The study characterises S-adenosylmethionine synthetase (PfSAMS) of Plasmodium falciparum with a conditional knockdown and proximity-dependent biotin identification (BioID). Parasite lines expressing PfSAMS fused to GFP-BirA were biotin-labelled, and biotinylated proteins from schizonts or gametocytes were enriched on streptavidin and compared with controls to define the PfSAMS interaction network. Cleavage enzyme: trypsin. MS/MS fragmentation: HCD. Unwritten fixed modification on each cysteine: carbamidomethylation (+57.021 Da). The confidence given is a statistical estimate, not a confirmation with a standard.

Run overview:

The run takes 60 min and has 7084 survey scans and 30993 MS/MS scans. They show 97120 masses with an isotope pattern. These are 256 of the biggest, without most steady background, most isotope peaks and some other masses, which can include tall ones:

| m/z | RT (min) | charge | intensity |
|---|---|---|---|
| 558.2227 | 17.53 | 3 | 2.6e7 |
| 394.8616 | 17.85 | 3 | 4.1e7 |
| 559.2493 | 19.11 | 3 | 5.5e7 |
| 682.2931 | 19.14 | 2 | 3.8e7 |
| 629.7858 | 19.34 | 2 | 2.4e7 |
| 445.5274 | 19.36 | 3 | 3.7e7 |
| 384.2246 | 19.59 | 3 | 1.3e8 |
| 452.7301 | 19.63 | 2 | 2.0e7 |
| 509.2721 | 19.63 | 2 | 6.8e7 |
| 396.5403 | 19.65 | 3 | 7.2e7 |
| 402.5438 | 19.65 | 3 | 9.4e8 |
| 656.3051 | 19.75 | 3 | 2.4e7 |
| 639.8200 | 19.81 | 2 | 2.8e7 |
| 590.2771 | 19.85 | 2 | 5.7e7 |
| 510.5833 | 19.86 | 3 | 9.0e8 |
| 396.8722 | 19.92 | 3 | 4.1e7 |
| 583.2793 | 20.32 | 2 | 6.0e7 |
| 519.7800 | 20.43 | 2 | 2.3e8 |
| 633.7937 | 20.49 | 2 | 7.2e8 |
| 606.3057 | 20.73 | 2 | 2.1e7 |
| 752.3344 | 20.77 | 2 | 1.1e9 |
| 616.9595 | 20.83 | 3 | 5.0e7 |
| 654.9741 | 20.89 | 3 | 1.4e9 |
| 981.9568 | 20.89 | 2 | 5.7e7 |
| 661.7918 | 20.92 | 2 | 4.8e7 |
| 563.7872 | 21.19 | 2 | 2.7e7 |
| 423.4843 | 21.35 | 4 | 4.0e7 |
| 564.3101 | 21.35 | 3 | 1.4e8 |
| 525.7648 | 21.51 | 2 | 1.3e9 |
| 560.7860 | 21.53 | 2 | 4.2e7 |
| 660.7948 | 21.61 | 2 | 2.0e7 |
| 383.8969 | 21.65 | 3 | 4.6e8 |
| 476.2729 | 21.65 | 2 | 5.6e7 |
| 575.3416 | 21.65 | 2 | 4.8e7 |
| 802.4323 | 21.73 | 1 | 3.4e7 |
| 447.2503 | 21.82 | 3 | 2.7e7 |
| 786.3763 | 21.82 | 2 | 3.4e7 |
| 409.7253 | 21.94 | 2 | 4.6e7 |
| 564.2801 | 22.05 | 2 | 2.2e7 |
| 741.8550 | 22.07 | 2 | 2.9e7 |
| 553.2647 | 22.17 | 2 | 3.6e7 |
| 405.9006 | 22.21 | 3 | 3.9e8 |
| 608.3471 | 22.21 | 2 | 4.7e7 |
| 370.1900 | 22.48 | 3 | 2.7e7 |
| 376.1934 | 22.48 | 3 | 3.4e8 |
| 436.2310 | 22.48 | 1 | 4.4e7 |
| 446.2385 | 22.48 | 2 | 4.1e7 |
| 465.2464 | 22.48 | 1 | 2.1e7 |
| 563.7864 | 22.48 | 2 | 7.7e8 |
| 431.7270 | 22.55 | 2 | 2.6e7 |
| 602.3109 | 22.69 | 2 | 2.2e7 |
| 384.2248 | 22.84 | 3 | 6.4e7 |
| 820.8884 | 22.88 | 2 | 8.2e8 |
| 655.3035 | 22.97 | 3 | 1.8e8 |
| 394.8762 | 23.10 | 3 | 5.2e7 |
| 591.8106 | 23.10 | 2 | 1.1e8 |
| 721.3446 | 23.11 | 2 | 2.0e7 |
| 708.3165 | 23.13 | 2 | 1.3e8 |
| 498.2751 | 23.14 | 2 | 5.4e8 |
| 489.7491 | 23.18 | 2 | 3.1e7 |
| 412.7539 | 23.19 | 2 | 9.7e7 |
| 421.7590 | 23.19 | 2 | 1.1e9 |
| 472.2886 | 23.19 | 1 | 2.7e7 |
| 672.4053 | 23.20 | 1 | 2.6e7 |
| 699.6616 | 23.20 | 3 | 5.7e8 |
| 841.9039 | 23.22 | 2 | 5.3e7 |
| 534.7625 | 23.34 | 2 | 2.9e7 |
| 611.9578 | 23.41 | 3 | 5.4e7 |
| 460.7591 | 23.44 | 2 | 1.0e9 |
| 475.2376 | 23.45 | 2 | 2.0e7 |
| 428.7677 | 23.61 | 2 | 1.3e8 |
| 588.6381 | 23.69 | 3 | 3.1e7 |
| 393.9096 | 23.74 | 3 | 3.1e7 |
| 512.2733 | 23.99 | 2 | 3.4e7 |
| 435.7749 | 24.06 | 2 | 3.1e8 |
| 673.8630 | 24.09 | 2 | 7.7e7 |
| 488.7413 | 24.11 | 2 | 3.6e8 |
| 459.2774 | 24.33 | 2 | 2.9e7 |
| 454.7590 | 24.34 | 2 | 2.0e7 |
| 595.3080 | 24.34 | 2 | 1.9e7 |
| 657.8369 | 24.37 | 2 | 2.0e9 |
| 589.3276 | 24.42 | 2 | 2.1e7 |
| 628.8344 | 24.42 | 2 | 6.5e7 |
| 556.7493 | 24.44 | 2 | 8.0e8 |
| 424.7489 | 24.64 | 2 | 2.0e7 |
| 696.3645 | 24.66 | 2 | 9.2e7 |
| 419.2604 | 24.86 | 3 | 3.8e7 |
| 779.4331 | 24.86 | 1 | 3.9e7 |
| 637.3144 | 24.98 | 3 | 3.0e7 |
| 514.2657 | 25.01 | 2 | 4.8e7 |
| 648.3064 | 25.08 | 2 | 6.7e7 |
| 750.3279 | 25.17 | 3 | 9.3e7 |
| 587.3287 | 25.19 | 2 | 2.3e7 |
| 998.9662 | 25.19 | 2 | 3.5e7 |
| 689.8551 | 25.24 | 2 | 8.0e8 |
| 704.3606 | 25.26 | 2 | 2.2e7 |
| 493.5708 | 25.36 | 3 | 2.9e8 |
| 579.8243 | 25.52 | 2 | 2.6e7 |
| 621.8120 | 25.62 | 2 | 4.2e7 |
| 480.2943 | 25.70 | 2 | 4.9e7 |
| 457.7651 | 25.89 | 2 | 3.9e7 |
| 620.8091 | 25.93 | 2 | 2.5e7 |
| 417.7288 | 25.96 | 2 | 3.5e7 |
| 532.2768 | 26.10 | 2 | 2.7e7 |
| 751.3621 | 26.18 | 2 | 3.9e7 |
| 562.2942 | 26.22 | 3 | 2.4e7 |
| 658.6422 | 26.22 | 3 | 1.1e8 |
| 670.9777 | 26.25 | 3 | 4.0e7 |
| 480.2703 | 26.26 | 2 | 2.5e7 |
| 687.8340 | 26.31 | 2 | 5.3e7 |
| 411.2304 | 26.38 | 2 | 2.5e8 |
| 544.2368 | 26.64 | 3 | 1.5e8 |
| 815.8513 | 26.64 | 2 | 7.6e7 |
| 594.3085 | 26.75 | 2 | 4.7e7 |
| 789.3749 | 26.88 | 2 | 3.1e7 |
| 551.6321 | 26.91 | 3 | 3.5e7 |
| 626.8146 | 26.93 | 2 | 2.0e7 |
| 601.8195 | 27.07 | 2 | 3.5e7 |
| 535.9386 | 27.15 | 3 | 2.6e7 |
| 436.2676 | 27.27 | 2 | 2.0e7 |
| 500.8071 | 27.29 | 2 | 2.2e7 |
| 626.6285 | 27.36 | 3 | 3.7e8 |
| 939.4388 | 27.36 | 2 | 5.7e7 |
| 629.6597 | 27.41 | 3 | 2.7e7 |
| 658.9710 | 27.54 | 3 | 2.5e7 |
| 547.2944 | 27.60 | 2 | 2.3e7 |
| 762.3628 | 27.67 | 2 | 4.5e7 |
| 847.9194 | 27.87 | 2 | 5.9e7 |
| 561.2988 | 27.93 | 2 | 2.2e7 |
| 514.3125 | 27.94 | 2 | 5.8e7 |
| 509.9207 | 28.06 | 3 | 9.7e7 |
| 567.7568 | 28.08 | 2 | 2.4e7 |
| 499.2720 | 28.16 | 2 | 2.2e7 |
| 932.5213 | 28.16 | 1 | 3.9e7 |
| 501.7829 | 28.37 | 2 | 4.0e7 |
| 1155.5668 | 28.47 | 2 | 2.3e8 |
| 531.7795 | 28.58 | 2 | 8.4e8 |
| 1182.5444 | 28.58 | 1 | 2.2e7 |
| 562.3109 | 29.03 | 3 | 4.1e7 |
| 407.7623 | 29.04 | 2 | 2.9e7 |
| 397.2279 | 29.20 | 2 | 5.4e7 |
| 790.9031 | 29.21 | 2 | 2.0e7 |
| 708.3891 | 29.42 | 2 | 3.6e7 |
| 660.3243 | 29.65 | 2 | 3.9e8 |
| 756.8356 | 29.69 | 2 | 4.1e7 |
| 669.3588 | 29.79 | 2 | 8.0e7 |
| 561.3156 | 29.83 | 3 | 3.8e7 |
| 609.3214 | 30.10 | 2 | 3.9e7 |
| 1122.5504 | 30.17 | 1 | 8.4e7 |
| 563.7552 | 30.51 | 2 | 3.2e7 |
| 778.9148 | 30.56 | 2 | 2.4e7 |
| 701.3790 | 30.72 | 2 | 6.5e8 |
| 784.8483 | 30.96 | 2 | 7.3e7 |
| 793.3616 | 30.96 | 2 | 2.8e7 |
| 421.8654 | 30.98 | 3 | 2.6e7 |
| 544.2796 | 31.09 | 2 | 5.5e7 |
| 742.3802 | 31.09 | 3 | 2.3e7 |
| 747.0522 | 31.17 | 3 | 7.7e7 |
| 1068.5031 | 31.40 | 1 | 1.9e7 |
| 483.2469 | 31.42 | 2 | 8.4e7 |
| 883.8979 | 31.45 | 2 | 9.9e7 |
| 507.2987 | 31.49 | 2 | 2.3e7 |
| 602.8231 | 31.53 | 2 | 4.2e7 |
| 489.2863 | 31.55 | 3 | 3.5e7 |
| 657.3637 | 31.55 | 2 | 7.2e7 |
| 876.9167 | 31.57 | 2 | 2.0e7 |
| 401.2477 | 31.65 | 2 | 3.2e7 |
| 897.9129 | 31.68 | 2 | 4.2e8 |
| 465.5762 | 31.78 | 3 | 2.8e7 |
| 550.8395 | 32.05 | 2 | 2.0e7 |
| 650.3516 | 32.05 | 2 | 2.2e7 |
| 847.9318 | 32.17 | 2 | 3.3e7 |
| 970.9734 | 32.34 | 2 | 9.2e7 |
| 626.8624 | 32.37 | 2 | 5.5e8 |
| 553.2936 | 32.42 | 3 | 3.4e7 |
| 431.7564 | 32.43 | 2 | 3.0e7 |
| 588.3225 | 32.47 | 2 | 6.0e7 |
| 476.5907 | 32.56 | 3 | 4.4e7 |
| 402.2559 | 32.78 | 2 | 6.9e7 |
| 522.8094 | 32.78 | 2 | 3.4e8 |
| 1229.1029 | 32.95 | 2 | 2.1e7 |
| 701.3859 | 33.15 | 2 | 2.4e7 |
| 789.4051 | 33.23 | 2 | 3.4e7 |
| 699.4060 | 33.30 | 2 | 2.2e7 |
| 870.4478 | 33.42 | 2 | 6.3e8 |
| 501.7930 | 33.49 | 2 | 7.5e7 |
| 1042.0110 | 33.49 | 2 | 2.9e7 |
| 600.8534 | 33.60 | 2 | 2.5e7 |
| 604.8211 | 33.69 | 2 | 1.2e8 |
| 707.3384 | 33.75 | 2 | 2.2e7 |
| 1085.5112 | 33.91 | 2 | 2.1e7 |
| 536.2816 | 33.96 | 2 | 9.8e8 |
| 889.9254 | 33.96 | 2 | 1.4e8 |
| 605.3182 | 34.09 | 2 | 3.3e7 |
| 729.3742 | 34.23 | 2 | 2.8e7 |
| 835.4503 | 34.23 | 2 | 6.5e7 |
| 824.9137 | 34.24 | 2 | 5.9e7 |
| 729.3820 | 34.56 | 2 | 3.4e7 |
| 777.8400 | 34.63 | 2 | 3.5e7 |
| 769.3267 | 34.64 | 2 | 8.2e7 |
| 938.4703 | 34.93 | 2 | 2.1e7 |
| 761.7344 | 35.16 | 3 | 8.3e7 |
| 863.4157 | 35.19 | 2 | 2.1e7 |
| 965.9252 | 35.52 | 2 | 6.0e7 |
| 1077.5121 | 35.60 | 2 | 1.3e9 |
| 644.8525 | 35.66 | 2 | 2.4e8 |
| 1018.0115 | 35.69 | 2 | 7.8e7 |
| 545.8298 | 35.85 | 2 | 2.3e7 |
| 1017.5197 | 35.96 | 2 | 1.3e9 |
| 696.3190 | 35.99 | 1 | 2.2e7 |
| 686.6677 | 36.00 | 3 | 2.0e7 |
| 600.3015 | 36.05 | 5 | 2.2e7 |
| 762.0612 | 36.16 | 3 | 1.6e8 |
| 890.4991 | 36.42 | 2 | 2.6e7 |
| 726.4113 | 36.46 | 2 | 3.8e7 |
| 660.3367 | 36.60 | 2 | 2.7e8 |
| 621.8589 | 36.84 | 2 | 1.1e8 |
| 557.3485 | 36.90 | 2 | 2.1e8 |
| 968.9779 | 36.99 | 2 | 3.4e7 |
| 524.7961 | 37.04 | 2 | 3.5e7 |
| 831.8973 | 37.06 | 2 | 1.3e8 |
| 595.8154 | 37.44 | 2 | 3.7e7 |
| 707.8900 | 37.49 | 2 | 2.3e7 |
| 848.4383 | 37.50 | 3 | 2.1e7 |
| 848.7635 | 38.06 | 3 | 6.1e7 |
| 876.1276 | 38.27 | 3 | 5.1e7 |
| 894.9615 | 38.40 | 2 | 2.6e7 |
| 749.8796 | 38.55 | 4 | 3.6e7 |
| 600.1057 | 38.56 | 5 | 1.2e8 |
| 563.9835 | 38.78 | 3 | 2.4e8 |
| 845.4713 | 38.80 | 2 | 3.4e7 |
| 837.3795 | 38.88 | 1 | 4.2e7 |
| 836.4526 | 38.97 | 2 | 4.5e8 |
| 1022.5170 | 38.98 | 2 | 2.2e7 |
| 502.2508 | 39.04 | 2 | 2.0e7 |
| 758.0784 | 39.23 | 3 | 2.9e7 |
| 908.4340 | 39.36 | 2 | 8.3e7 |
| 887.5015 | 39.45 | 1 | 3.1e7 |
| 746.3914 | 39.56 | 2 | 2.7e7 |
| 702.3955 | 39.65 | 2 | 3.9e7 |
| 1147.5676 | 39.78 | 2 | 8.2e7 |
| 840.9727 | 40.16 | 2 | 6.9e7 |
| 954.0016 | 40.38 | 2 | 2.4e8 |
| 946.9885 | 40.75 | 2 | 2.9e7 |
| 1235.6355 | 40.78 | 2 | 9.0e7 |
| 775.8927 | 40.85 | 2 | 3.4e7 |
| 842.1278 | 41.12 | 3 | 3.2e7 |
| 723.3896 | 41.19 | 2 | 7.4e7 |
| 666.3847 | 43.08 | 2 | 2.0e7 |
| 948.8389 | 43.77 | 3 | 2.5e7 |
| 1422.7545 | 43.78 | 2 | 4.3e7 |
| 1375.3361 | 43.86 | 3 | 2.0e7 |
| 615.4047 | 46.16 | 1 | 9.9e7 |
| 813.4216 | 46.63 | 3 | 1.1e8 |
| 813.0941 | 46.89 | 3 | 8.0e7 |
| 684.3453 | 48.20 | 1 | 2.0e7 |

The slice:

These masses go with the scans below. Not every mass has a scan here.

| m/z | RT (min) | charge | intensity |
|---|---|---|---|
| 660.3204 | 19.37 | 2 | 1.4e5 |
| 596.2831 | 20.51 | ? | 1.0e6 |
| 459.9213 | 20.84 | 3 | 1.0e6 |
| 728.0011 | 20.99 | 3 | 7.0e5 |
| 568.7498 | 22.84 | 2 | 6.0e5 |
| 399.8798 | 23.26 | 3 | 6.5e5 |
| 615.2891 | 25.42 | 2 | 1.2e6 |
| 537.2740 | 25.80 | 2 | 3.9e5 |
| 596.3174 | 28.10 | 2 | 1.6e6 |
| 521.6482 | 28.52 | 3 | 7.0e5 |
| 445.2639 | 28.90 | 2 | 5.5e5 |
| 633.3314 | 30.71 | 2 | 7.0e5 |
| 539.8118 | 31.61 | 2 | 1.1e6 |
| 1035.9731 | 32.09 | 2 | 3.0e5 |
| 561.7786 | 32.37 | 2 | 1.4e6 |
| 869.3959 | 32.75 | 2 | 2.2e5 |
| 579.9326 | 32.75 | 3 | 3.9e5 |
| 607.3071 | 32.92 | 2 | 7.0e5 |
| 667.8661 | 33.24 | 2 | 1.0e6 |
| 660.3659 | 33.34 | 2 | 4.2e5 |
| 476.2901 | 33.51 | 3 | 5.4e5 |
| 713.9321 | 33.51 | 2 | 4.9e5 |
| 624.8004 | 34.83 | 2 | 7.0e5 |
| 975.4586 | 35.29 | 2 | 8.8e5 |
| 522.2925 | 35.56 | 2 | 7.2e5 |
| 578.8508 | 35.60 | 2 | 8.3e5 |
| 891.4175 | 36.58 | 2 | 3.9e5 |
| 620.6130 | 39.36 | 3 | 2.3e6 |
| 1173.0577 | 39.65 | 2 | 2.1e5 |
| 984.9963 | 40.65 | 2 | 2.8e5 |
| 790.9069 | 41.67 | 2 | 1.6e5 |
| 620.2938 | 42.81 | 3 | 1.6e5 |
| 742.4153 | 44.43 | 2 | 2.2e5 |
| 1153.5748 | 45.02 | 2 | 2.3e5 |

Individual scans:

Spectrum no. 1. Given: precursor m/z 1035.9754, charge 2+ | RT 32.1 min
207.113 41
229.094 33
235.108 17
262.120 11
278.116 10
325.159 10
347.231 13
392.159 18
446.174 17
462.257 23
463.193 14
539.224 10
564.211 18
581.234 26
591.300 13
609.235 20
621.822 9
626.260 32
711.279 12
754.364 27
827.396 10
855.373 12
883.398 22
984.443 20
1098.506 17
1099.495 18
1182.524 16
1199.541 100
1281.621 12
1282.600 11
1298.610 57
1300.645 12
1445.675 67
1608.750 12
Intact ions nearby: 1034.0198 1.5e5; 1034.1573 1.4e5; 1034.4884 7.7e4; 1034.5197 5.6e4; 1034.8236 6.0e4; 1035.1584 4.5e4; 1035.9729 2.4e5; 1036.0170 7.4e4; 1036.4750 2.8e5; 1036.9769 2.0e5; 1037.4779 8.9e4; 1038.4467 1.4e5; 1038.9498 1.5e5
Rank 1: SFNNYFVTNTEYEDSLK
Confidence: 99%
Annotated peaks:
  347.23 y3
  462.26 y4
  591.30 y5
  754.36 y6
  883.40 y7
  984.44 y8
  1098.51 y9
  1199.54 y10
  1298.61 y11
  1445.68 y12
  1608.75 y13
  235.11 b2
  463.19 b4
  626.26 b5
  1182.52 y10-NH3
  446.17 b4-NH3
  609.24 b5-NH3
  855.37 b7-NH3
  207.11 a2
  229.09 internal-NN
  262.12 internal-FN
  278.12 internal-NY
  392.16 internal-NNY
  539.22 internal-FNNY

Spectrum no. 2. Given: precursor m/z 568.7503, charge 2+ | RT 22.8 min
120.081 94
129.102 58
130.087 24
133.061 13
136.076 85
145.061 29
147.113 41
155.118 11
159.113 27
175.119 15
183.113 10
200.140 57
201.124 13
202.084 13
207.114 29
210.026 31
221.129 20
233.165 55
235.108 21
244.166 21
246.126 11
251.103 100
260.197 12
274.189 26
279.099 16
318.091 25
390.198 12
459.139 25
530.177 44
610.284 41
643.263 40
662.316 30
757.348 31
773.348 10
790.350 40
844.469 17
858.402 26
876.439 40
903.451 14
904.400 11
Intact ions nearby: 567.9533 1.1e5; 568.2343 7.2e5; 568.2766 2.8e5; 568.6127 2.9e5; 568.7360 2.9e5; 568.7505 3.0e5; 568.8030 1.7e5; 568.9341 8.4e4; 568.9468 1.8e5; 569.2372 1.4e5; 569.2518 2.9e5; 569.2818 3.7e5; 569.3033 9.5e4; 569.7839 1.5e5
Rank 1: DYTFGYNEK
Confidence: 99%
Annotated peaks:
  147.11 y1
  390.20 y3
  610.28 y5
  757.35 y6
  858.40 y7
  279.10 b2
  129.10 y1-H2O
  130.09 y1-NH3
  251.10 a2
  120.08 imm(F)
  136.08 imm(Y)

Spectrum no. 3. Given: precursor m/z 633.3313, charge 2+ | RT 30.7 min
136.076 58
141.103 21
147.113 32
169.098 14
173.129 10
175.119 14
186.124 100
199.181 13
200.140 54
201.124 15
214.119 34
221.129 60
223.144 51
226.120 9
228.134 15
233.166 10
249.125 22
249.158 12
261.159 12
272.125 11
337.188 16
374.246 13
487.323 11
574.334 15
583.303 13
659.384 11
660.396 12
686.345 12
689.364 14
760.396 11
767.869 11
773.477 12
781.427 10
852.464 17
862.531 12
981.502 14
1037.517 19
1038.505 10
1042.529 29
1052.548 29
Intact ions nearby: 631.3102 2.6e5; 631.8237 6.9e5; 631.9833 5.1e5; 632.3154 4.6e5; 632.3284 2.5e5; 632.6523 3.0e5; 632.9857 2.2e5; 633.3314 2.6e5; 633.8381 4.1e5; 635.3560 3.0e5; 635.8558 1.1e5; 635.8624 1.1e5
Rank 1: NVAEAMYLNIK
Confidence: 99%
Annotated peaks:
  147.11 y1
  487.32 y4
  781.43 y6
  852.46 y7
  981.50 y8
  1052.55 y9
  214.12 b2
  186.12 a2
  272.13 internal-AEA
  136.08 imm(Y)

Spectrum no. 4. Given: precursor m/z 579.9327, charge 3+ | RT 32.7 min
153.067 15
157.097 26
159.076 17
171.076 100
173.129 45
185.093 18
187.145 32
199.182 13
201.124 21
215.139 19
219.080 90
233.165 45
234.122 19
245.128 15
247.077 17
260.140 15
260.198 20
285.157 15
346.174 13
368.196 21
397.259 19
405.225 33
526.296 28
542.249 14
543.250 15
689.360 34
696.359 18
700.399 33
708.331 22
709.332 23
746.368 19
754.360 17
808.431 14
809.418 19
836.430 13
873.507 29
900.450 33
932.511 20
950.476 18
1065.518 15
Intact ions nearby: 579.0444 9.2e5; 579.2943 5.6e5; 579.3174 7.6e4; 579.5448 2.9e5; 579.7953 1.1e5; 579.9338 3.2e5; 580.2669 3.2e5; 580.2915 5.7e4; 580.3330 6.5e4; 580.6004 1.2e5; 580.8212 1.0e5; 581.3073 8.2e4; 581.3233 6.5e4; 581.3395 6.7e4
Rank 1: DMPSLEDNFYEHLK
Confidence: 99%
Annotated peaks:
  260.20 y2
  397.26 y3
  526.30 y4
  689.36 y5
  836.43 y6
  950.48 y7
  1065.52 y8
  746.37 y12++
  247.08 b2
  219.08 a2
  542.25 internal-PSLED

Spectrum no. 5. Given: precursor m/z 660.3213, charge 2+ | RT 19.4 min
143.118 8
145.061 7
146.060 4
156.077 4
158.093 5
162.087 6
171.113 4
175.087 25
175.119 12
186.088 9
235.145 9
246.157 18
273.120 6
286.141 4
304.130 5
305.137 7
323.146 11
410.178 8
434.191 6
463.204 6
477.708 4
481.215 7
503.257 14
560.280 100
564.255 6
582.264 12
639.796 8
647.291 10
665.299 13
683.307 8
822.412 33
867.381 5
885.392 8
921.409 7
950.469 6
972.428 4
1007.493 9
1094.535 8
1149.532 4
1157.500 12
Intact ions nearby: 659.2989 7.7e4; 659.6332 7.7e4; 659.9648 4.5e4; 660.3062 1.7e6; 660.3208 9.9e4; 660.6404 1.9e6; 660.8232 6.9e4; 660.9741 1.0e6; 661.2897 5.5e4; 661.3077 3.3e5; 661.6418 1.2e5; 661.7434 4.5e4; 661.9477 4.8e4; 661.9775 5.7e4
Rank 1: GLDIDDSEEAKK
Confidence: 30%
Annotated peaks:
  921.41 y8
  1149.53 y10
  171.11 b2
  286.14 b3
  143.12 a2

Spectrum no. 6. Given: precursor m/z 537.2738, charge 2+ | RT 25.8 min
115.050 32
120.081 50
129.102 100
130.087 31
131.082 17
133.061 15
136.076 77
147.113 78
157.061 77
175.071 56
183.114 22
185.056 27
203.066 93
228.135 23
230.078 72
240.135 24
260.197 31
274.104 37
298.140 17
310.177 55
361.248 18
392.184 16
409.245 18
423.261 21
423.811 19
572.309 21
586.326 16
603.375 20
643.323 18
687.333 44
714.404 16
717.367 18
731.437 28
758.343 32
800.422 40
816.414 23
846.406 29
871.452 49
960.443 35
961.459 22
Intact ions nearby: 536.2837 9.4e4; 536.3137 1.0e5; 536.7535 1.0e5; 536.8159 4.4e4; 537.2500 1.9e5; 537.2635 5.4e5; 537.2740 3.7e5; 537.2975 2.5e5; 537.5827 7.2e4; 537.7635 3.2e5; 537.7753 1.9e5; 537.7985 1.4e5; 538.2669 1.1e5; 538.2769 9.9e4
Rank 1: INEMYYIK
Confidence: 99%
Annotated peaks:
  147.11 y1
  260.20 y2
  423.26 y3
  586.33 y4
  717.37 y5
  846.41 y6
  960.44 y7
  228.14 b2
  129.10 y1-H2O
  130.09 y1-NH3
  136.08 imm(Y)
Probably mixed in: SDALDYVYK (2+), giving b2 203.07, b3 274.10, y2 310.18, y3 409.25, y4 572.31, y5 687.33, y6 800.42, y7 871.45

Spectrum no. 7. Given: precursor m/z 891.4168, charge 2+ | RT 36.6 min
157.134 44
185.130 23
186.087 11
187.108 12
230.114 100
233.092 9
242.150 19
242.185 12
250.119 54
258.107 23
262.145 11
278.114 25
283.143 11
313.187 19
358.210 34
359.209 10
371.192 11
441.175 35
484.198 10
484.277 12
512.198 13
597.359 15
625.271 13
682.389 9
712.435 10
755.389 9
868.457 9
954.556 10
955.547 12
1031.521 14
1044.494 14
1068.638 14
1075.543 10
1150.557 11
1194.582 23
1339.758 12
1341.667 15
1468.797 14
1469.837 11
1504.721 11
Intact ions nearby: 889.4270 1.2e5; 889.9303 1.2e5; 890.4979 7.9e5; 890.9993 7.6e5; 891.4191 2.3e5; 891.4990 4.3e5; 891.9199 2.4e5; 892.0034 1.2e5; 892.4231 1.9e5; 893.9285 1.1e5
Rank 1: NYYFYN(deam)DVDVILDK
Confidence: 65%
Annotated peaks:
  1031.52 y9
  1194.58 y10
  1341.67 y11
  1504.72 y12
  278.11 b2
  441.18 b3
  250.12 a2

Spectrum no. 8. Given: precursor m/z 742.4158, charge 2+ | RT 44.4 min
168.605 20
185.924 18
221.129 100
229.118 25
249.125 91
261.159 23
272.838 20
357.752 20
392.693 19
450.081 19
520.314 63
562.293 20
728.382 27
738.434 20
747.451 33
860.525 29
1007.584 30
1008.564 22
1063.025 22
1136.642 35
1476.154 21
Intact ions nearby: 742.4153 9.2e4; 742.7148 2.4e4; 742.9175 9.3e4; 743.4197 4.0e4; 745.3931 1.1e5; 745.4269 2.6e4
Rank 1: TFVEFILNPLYK
Confidence: 99%
Annotated peaks:
  520.31 y4
  747.45 y6
  860.53 y7
  1007.58 y8
  1136.64 y9
  249.13 b2
  221.13 a2
  229.12 internal-VE
  261.16 internal-FI

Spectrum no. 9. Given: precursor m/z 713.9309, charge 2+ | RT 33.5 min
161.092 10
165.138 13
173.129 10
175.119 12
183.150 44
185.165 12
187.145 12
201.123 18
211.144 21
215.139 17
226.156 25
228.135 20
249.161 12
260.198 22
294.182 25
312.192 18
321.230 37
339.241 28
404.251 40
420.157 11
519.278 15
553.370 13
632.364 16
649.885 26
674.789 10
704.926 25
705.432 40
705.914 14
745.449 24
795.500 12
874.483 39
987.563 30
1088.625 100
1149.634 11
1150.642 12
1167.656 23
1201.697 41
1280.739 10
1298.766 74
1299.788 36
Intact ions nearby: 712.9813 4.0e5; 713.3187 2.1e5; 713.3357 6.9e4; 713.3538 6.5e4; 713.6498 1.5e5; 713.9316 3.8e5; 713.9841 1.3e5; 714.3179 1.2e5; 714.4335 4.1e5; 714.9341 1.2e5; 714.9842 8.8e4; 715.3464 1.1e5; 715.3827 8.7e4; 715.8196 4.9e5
Rank 1: KPITIELLDGSIK
Confidence: 99%
Annotated peaks:
  260.20 y2
  404.25 y4
  519.28 y5
  632.36 y6
  745.45 y7
  874.48 y8
  987.56 y9
  1088.63 y10
  1201.70 y11
  1298.77 y12
  649.89 y12++
  226.16 b2
  339.24 b3
  553.37 b5
  795.50 b7
  1167.66 b11
  1280.74 b12
  321.23 b3-H2O
  1150.64 b11-NH3
  704.93 p-H2O++
  173.13 internal-SI-CO
  183.15 internal-PI-CO
  187.15 internal-IT-CO
  201.12 internal-SI
  211.14 internal-PI
  215.14 internal-IT
  294.18 internal-PIT-H2O
  312.19 internal-PIT
  705.43 p-H2O++ isotope

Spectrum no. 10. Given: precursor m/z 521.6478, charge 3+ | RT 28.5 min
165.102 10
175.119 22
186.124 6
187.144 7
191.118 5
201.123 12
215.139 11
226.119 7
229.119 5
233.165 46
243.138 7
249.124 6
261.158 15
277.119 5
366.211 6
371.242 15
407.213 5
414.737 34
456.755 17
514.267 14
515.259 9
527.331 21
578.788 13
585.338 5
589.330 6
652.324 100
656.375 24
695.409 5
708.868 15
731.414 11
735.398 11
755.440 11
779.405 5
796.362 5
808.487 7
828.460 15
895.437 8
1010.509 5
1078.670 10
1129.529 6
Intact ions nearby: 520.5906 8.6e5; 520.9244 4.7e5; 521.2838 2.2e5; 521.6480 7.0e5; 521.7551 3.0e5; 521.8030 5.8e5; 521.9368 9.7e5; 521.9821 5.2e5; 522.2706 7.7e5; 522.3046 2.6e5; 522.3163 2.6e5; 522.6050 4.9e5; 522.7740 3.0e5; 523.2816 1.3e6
Rank 1: IENKPLLVEGVPVR
Confidence: 99%
Annotated peaks:
  175.12 y1
  371.24 y3
  186.12 y3++
  527.33 y5
  656.38 y6
  755.44 y7
  1078.67 y10
  243.14 b2
  695.41 b6
  808.49 b7
  215.14 a2

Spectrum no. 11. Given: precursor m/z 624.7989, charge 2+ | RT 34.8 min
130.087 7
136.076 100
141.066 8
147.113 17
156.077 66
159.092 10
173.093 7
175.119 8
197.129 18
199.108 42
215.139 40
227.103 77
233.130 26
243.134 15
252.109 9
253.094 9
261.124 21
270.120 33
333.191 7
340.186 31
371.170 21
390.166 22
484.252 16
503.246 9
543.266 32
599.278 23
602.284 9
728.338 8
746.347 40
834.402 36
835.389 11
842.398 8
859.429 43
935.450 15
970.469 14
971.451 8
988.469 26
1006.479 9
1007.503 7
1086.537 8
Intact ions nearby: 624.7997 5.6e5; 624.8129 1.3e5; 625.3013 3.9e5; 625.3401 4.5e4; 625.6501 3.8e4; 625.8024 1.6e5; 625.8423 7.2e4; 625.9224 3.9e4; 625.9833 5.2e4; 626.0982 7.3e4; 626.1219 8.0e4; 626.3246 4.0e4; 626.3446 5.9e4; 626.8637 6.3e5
Rank 1: YPELFDLTNH
Confidence: 99%
Annotated peaks:
  156.08 y1
  270.12 y2
  371.17 y3
  484.25 y4
  599.28 y5
  746.35 y6
  859.43 y7
  988.47 y8
  543.27 y9++
  261.12 b2
  390.17 b3
  503.25 b4
  252.11 y2-H2O
  253.09 y2-NH3
  728.34 y6-H2O
  842.40 y7-NH3
  970.47 y8-H2O
  971.45 y8-NH3
  233.13 a2
  197.13 internal-LT-H2O
  199.11 internal-PE-CO
  215.14 internal-LT
  227.10 internal-PE
  243.13 internal-EL
  340.19 internal-PEL
  602.28 internal-PELFD
  136.08 imm(Y)

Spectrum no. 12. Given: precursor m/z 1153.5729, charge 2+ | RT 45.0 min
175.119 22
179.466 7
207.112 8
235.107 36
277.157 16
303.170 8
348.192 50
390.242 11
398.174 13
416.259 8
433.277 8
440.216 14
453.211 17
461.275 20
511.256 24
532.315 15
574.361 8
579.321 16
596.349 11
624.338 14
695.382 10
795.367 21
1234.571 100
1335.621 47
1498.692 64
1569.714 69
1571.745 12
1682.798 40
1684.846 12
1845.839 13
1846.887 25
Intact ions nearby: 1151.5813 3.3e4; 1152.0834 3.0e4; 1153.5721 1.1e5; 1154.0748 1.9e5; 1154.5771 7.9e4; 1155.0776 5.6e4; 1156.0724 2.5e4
Rank 1: YALLYLAYTPLNDLNDYDR
Confidence: 99%
Annotated peaks:
  175.12 y1
  453.21 y3
  795.37 y6
  1234.57 y10
  1335.62 y11
  1498.69 y12
  1569.71 y13
  1682.80 y14
  1845.84 y15
  235.11 b2
  348.19 b3
  461.28 b4
  624.34 b5
  207.11 a2
  596.35 a5
  277.16 internal-LY
  390.24 internal-LLY
  440.22 internal-PLND
  511.26 internal-YLAY

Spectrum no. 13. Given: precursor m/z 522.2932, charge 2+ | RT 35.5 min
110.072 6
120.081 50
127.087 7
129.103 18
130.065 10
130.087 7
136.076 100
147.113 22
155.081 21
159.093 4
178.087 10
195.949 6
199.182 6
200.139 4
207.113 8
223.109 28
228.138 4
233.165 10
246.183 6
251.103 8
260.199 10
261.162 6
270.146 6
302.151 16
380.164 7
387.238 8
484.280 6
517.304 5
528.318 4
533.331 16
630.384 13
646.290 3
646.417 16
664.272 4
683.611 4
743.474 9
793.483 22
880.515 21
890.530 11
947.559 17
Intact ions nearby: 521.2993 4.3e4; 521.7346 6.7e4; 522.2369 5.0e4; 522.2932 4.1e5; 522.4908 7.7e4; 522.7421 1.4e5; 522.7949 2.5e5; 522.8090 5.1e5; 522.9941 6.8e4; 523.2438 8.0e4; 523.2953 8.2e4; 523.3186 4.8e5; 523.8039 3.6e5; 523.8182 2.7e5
Rank 1: YSFLSSLVK
Confidence: 99%
Annotated peaks:
  147.11 y1
  246.18 y2
  533.33 y5
  646.42 y6
  793.48 y7
  880.52 y8
  251.10 b2
  129.10 y1-H2O
  130.09 y1-NH3
  380.16 b3-H2O
  223.11 a2
  233.17 internal-FL-CO
  261.16 internal-FL
  120.08 imm(F)
  136.08 imm(Y)

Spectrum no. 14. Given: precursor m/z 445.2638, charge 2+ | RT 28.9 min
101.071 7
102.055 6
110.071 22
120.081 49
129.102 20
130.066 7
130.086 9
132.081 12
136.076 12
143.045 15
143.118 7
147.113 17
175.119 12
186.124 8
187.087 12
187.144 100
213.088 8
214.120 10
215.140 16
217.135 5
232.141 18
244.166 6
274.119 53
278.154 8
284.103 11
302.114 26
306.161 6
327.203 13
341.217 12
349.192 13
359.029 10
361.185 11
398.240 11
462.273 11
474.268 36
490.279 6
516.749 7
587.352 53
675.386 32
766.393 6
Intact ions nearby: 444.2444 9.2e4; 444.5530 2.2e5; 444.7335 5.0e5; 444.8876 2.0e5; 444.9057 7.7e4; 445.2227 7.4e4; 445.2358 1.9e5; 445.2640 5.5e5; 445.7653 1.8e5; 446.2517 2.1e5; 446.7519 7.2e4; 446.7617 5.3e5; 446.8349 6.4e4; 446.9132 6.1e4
Rank 1: TLNVLAMK
Confidence: 99%
Annotated peaks:
  147.11 y1
  278.15 y2
  349.19 y3
  462.27 y4
  675.39 y6
  215.14 b2
  129.10 y1-H2O
  130.09 y1-NH3
  187.14 a2
  327.20 internal-LNV
  398.24 internal-NVLA

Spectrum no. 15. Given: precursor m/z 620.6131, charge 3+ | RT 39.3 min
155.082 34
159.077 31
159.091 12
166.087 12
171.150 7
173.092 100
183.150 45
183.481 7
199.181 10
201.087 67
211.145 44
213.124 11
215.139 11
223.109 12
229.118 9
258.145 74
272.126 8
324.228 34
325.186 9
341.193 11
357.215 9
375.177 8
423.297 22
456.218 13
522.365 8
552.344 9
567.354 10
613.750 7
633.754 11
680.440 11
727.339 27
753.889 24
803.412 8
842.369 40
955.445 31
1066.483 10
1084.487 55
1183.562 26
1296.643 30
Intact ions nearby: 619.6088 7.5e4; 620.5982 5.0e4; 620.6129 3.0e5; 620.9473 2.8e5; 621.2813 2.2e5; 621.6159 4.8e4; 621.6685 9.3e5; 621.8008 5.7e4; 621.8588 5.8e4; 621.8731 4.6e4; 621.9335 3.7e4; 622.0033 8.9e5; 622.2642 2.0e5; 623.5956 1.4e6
Rank 1: no confident match

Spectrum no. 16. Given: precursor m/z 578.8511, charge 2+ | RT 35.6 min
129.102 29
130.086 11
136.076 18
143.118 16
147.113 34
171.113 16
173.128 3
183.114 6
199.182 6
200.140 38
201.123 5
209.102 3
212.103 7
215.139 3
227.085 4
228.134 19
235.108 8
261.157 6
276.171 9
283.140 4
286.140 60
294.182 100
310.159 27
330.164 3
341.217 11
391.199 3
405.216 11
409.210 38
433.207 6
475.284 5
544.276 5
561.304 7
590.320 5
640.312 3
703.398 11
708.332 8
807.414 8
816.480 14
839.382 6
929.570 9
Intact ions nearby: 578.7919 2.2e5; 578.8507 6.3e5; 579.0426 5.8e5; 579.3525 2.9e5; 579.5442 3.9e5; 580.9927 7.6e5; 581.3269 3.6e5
Rank 1: NLIILDTLNK
Confidence: 99%
Annotated peaks:
  147.11 y1
  261.16 y2
  475.28 y4
  590.32 y5
  703.40 y6
  816.48 y7
  929.57 y8
  228.13 b2
  341.22 b3
  129.10 y1-H2O
  130.09 y1-NH3
  200.14 a2
  330.16 internal-LDT

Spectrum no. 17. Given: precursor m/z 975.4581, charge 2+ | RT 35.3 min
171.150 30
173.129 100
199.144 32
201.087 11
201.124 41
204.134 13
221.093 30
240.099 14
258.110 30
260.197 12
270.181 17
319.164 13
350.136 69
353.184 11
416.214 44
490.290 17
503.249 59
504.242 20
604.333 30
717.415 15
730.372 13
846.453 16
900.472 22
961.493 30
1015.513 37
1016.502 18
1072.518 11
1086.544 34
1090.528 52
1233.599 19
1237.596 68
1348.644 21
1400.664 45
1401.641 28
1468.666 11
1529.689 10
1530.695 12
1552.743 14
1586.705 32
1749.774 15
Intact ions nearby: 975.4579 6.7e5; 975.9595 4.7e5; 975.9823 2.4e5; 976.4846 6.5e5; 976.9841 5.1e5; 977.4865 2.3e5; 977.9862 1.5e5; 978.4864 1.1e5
Rank 1: SIYGEYFEDEINTELK
Confidence: 99%
Annotated peaks:
  260.20 y2
  490.29 y4
  604.33 y5
  717.42 y6
  846.45 y7
  961.49 y8
  1090.53 y9
  1237.60 y10
  1400.66 y11
  1529.69 y12
  1586.71 y13
  1749.77 y14
  201.12 b2
  1072.52 y9-H2O
  173.13 a2
  221.09 internal-YG
  350.14 internal-YGE
  1530.70 y12 isotope

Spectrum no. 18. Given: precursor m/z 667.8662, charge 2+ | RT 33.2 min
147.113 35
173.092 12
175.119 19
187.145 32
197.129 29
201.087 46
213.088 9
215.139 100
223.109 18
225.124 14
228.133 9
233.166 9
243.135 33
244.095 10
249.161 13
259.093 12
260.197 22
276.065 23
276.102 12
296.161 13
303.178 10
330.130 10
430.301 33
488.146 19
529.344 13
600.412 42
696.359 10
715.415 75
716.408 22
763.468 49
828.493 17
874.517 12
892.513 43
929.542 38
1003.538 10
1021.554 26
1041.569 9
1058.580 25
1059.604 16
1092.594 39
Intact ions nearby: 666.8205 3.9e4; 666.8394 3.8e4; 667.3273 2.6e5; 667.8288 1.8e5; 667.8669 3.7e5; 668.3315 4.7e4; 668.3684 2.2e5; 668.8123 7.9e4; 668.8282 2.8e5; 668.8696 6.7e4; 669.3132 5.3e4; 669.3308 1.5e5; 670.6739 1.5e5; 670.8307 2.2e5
Rank 1: ELAEEYGIGLIK
Confidence: 99%
Annotated peaks:
  147.11 y1
  260.20 y2
  430.30 y4
  600.41 y6
  763.47 y7
  892.51 y8
  1021.55 y9
  1092.59 y10
  243.14 b2
  874.52 y8-H2O
  1003.54 y9-H2O
  225.12 b2-H2O
  296.16 b3-H2O
  215.14 a2
  173.09 internal-AE-CO
  201.09 internal-AE
  228.13 internal-GIG
  259.09 internal-EE
  330.13 internal-AEE
Probably mixed in: DCETLGEILAGR (2+), giving y1 175.12, b2 276.07, y3 303.18, y5 529.34, y7 715.42, y8 828.49, y9 929.54, y10 1058.58

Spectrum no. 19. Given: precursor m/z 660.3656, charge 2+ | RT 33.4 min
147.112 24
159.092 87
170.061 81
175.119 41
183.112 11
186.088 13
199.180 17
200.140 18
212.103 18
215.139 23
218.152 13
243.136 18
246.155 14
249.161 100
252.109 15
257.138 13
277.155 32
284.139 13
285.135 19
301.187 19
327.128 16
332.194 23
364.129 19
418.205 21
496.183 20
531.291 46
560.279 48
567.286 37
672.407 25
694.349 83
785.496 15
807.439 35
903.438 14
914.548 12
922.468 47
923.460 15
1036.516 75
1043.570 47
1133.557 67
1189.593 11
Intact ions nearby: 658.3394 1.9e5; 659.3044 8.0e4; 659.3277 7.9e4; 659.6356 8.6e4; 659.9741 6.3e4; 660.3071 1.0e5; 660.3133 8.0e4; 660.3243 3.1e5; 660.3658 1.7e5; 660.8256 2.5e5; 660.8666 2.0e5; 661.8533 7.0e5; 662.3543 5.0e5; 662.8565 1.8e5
Rank 1: YLEEINLLNAK
Confidence: 99%
Annotated peaks:
  147.11 y1
  218.15 y2
  332.19 y3
  672.41 y6
  785.50 y7
  914.55 y8
  1043.57 y9
  277.16 b2
  200.14 y2-H2O
  249.16 a2

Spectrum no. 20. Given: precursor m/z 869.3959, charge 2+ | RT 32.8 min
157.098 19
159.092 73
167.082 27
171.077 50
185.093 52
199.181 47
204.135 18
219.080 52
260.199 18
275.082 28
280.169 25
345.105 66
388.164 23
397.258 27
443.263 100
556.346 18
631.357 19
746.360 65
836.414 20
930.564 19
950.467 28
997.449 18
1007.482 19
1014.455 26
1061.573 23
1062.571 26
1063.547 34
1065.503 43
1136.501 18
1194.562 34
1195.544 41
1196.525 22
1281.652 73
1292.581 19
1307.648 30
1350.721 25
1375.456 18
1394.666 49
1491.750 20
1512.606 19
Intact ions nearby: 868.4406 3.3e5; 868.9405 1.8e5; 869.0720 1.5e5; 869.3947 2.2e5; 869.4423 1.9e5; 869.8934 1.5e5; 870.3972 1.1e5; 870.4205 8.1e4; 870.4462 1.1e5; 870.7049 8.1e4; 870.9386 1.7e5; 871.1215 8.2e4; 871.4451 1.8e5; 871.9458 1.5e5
The same neutral mass as scan 4, in a different charge state and at about the same time. Recurring here: scan 4's y2, y3, y6, y7, y8 and y12++.
Rank 1: DMPSLEDNFYEHLK
Confidence: 99%
Annotated peaks:
  260.20 y2
  397.26 y3
  836.41 y6
  950.47 y7
  1065.50 y8
  1194.56 y9
  1307.65 y10
  1394.67 y11
  746.36 y12++
  219.08 a2

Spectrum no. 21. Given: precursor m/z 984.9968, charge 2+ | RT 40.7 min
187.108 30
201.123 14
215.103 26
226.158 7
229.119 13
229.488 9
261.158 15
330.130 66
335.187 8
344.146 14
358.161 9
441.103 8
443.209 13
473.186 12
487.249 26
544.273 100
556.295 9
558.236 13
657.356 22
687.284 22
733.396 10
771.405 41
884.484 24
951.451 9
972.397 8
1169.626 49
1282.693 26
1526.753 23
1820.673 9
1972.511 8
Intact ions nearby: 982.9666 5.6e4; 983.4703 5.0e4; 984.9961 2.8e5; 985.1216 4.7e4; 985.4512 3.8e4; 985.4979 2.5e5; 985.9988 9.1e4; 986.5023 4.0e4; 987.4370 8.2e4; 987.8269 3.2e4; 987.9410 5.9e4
Rank 1: DVDIDELGDIINIGPENK
Confidence: 99%
Annotated peaks:
  261.16 y2
  487.25 y4
  544.27 y5
  657.36 y6
  771.41 y7
  884.48 y8
  1169.63 y11
  1282.69 y12
  1526.75 y14
  215.10 b2
  330.13 b3
  443.21 b4
  558.24 b5
  687.28 b6
  972.40 b9
  187.11 a2
  201.12 internal-DI-CO
  229.12 internal-DI
  344.15 internal-DID
  358.16 internal-IDE
  473.19 internal-DIDE

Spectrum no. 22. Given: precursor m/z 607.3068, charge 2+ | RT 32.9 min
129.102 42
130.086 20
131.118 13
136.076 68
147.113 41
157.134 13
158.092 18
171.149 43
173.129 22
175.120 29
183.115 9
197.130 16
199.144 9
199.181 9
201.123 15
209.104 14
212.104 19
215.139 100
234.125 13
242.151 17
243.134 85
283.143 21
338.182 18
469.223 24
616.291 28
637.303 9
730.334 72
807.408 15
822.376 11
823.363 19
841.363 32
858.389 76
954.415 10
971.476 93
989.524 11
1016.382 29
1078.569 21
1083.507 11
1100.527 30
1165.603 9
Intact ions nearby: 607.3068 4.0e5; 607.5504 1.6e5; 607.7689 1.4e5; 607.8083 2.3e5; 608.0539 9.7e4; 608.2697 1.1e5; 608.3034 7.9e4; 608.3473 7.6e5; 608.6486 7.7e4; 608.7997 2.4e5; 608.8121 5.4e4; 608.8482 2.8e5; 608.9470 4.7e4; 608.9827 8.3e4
Rank 1: LELQNFMYR
Confidence: 99%
Annotated peaks:
  175.12 y1
  338.18 y2
  469.22 y3
  616.29 y4
  730.33 y5
  858.39 y6
  971.48 y7
  1100.53 y8
  243.13 b2
  158.09 y1-NH3
  841.36 y6-NH3
  215.14 a2
  242.15 internal-LQ
  136.08 imm(Y)

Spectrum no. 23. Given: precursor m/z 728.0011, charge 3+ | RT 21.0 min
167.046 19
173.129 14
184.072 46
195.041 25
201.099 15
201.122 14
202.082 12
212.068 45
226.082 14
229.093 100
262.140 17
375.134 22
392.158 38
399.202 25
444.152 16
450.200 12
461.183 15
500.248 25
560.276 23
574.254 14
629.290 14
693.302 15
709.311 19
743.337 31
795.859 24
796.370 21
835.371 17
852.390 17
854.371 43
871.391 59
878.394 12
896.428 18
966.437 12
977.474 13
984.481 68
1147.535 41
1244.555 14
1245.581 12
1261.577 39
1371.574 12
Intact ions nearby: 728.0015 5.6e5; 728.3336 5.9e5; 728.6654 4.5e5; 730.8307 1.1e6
Rank 1: NNYSISNQNYIQNETHDK
Confidence: 99%
Annotated peaks:
  262.14 y2
  399.20 y3
  500.25 y4
  629.29 y5
  743.34 y6
  871.39 y7
  984.48 y8
  1147.54 y9
  1261.58 y10
  795.86 y13++
  852.39 y14++
  229.09 b2
  392.16 b3
  854.37 y7-NH3
  1244.56 y10-NH3
  212.07 b2-NH3
  375.13 b3-NH3
  461.18 b4-H2O
  574.25 b5-H2O
  201.10 a2
  173.13 internal-SI-CO
  184.07 internal-SN-H2O
  201.12 internal-SI
  202.08 internal-SN

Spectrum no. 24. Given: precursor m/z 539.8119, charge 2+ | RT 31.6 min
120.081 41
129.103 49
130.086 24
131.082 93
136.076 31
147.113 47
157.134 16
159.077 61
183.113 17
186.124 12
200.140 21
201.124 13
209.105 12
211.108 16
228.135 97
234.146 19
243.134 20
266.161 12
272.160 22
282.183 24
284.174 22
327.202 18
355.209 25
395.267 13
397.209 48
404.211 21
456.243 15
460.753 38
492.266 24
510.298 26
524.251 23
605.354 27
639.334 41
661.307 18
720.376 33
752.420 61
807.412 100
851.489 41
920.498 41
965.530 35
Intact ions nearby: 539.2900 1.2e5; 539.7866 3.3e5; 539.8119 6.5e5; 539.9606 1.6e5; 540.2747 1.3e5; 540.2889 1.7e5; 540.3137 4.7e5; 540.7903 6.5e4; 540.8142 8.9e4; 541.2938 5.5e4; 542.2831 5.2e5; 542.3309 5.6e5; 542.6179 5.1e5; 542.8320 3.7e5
Rank 1: INVLEIYSK
Confidence: 99%
Annotated peaks:
  147.11 y1
  234.15 y2
  397.21 y3
  510.30 y4
  639.33 y5
  752.42 y6
  851.49 y7
  965.53 y8
  228.14 b2
  327.20 b3
  129.10 y1-H2O
  130.09 y1-NH3
  211.11 b2-NH3
  200.14 a2
  456.24 internal-NVLE
  136.08 imm(Y)

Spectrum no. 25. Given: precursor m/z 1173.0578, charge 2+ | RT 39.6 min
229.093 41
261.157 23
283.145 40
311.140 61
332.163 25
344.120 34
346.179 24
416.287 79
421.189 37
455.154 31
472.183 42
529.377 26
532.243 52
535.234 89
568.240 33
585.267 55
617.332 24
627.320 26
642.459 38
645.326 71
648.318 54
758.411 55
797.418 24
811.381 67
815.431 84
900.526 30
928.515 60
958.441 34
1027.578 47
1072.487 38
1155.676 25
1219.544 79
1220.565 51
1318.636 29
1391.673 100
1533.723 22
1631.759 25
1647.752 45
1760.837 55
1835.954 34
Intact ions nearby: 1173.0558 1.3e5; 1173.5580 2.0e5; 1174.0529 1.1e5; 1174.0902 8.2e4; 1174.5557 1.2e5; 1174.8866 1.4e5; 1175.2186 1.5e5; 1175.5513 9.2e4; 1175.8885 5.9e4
Rank 1: NNDQLLNNTVFNFYLNCNK
Confidence: 99%
Annotated peaks:
  261.16 y2
  421.19 y3
  535.23 y4
  648.32 y5
  811.38 y6
  958.44 y7
  1072.49 y8
  1219.54 y9
  1318.64 y10
  1533.72 y12
  1647.75 y13
  1760.84 y14
  229.09 b2
  344.12 b3
  472.18 b4
  585.27 b5
  455.15 b4-NH3
  568.24 b5-NH3
  283.15 internal-FY-CO
  311.14 internal-FY

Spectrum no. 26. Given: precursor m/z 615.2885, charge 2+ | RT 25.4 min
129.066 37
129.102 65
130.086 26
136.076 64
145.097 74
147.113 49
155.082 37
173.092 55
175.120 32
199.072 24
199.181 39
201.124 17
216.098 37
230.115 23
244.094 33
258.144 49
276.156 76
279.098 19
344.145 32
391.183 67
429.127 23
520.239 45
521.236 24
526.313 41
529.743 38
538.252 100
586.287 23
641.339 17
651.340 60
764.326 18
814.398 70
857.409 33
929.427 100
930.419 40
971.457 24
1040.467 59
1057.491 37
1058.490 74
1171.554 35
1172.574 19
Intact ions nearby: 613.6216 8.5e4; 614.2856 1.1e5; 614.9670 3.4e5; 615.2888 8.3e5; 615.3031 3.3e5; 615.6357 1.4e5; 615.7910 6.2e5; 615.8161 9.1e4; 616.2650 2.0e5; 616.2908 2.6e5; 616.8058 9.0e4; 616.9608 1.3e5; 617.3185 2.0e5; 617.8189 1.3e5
Rank 1: ATQDYLFDEK
Confidence: 99%
Annotated peaks:
  147.11 y1
  276.16 y2
  391.18 y3
  538.25 y4
  651.34 y5
  814.40 y6
  929.43 y7
  1057.49 y8
  173.09 b2
  129.10 y1-H2O
  130.09 y1-NH3
  258.14 y2-H2O
  520.24 y4-H2O
  1040.47 y8-NH3
  155.08 b2-H2O
  145.10 a2
  230.12 internal-TQ
  244.09 internal-QD
  279.10 internal-DY
  136.08 imm(Y)
Probably mixed in: TNDDLLLSNSEDHTIR (3+), giving y1 175.12, b2 216.10, y4 526.31, y5 641.34, y7 857.41, y8 971.46, y9 1058.49

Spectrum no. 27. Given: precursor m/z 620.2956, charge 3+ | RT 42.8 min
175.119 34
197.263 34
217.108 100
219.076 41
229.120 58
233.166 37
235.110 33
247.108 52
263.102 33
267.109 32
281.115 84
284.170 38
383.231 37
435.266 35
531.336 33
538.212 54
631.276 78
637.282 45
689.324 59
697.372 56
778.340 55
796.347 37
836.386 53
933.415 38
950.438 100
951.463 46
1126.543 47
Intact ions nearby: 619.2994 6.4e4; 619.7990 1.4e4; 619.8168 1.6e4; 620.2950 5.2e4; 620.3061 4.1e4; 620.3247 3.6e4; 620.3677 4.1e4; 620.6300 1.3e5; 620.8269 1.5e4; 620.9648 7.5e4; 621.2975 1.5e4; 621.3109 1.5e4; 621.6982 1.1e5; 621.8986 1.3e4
Rank 1: QYIEDFINFFEEHK
Confidence: 90%
Annotated peaks:
  284.17 y2
  689.32 y5
  836.39 y6
  950.44 y7
  796.35 b6
  933.42 y7-NH3
  631.28 b5-H2O
  778.34 b6-H2O

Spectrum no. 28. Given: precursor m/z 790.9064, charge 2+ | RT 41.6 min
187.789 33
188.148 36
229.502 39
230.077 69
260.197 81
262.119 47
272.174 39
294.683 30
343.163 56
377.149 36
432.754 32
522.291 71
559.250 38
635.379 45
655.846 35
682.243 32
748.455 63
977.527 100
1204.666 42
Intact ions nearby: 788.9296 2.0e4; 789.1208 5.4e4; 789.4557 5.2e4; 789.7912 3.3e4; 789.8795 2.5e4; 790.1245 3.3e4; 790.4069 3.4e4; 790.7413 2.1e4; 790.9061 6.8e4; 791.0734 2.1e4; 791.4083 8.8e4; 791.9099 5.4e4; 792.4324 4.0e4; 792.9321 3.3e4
Rank 1: FNDNINDILFDLK
Confidence: 99%
Annotated peaks:
  260.20 y2
  522.29 y4
  635.38 y5
  748.46 y6
  977.53 y8
  1204.67 y10
  262.12 b2
  377.15 b3
  230.08 internal-ND
  343.16 internal-DNI

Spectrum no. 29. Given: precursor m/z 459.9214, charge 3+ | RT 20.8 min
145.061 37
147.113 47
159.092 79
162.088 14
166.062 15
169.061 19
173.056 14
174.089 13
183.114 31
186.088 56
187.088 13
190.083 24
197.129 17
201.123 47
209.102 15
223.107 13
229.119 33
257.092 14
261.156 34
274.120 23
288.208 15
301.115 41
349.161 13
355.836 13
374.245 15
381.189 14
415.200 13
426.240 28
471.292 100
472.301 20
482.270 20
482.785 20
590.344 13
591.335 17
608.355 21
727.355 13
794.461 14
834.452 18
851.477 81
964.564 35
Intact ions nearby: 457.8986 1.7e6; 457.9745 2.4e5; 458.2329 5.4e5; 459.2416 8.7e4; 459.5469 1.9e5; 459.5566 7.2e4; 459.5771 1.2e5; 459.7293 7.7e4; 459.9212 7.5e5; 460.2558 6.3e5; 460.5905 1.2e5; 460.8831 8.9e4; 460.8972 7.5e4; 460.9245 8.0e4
Rank 1: LDGQIGSVHPINK
Confidence: 99%
Annotated peaks:
  147.11 y1
  261.16 y2
  374.25 y3
  471.29 y4
  608.36 y5
  794.46 y7
  851.48 y8
  426.24 y8++
  964.56 y9
  482.79 y9++
  229.12 b2
  591.34 y5-NH3
  834.45 y8-NH3
  201.12 a2
  145.06 internal-GS
  173.06 internal-DG
  186.09 internal-GQ
  301.12 internal-DGQ
  381.19 internal-GSVH

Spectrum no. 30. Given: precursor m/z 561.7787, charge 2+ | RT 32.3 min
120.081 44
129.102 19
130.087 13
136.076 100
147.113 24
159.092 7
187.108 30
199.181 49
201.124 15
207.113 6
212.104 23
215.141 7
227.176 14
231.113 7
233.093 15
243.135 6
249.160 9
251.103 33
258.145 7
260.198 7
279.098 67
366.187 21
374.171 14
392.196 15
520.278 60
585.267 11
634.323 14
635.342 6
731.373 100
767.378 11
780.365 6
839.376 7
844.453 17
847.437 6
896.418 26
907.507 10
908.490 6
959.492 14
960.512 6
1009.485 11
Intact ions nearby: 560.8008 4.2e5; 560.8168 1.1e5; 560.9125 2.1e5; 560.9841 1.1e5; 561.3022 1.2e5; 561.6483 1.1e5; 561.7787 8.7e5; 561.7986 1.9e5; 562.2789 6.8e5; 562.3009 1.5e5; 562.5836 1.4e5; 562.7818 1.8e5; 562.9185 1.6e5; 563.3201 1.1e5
Rank 1: YDIPNPFEK
Confidence: 99%
Annotated peaks:
  147.11 y1
  520.28 y4
  634.32 y5
  731.37 y6
  366.19 y6++
  844.45 y7
  959.49 y8
  279.10 b2
  129.10 y1-H2O
  130.09 y1-NH3
  258.15 y2-H2O
  374.17 b3-H2O
  585.27 b5-H2O
  251.10 a2
  212.10 internal-PN
  120.08 imm(F)
  136.08 imm(Y)

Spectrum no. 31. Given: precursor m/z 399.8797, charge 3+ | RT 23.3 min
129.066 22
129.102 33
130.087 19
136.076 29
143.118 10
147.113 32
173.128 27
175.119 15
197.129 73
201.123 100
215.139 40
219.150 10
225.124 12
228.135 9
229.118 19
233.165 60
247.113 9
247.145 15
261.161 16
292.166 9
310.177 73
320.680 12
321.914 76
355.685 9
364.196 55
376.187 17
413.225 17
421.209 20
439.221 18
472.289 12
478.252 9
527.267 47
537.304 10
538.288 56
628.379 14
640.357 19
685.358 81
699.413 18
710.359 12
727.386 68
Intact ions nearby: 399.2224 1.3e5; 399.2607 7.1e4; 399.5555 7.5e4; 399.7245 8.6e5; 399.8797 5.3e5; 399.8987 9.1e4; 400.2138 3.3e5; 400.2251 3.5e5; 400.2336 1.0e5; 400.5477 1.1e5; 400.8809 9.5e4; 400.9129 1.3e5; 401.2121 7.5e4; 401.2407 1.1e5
Rank 1: EIDISLNHTR
Confidence: 99%
Annotated peaks:
  175.12 y1
  413.23 y3
  527.27 y4
  640.36 y5
  320.68 y5++
  727.39 y6
  364.20 y6++
  478.25 y8++
  710.36 y6-NH3
  355.69 y6-NH3++
  225.12 b2-H2O
  215.14 a2

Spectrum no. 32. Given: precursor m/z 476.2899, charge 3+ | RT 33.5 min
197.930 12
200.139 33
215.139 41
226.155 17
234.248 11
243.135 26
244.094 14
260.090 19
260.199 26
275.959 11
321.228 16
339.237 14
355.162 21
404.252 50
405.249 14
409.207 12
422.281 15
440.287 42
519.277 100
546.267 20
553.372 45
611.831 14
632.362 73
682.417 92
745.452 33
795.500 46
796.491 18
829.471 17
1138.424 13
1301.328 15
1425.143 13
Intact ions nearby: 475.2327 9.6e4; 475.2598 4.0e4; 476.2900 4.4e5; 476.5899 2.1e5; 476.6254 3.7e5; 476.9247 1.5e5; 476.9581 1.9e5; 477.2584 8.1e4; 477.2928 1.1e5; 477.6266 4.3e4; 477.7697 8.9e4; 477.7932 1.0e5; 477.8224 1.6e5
Same neutral mass as scan 9, at another charge and at about the same time. The peaks in common include that scan's b3, b5, b7, y2, y4, y5, y6 and y7.
Rank 1: KPITIELLDGSIK
Confidence: 99%
Annotated peaks:
  260.20 y2
  404.25 y4
  519.28 y5
  632.36 y6
  745.45 y7
  226.16 b2
  339.24 b3
  440.29 b4
  553.37 b5
  682.42 b6
  795.50 b7
  321.23 b3-H2O
  422.28 b4-H2O
  215.14 internal-IT
  243.14 internal-IE
  260.09 internal-DGS

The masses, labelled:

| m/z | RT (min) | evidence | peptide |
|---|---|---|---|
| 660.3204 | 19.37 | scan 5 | GLDIDDSEEAKK (only a guess) |
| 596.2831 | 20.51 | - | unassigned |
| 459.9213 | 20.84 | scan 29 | LDGQIGSVHPINK |
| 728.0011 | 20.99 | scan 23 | NNYSISNQNYIQNETHDK |
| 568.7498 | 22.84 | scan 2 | DYTFGYNEK |
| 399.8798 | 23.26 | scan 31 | EIDISLNHTR |
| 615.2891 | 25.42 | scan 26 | ATQDYLFDEK |
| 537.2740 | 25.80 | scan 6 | INEMYYIK |
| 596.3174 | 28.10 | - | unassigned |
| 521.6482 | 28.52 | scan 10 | IENKPLLVEGVPVR |
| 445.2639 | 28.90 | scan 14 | TLNVLAMK |
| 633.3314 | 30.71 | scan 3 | NVAEAMYLNIK |
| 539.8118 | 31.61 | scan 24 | INVLEIYSK |
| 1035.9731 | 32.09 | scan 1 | SFNNYFVTNTEYEDSLK |
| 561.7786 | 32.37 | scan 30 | YDIPNPFEK |
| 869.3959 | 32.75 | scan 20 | DMPSLEDNFYEHLK |
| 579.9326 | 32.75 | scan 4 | DMPSLEDNFYEHLK |
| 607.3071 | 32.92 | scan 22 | LELQNFMYR |
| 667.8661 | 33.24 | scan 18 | ELAEEYGIGLIK |
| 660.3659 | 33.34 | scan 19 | YLEEINLLNAK |
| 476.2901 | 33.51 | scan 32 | KPITIELLDGSIK |
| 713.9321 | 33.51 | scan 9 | KPITIELLDGSIK |
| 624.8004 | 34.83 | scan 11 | YPELFDLTNH |
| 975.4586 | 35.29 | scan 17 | SIYGEYFEDEINTELK |
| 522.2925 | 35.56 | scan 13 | YSFLSSLVK |
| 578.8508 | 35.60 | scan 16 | NLIILDTLNK |
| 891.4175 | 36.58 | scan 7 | NYYFYN(deam)DVDVILDK (uncertain) |
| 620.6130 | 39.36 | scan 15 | unassigned |
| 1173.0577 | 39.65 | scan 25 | NNDQLLNNTVFNFYLNCNK |
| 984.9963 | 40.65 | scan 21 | DVDIDELGDIINIGPENK |
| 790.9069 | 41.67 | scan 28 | FNDNINDILFDLK |
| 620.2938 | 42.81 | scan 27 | QYIEDFINFFEEHK |
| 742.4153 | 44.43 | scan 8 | TFVEFILNPLYK |
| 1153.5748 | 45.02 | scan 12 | YALLYLAYTPLNDLNDYDR |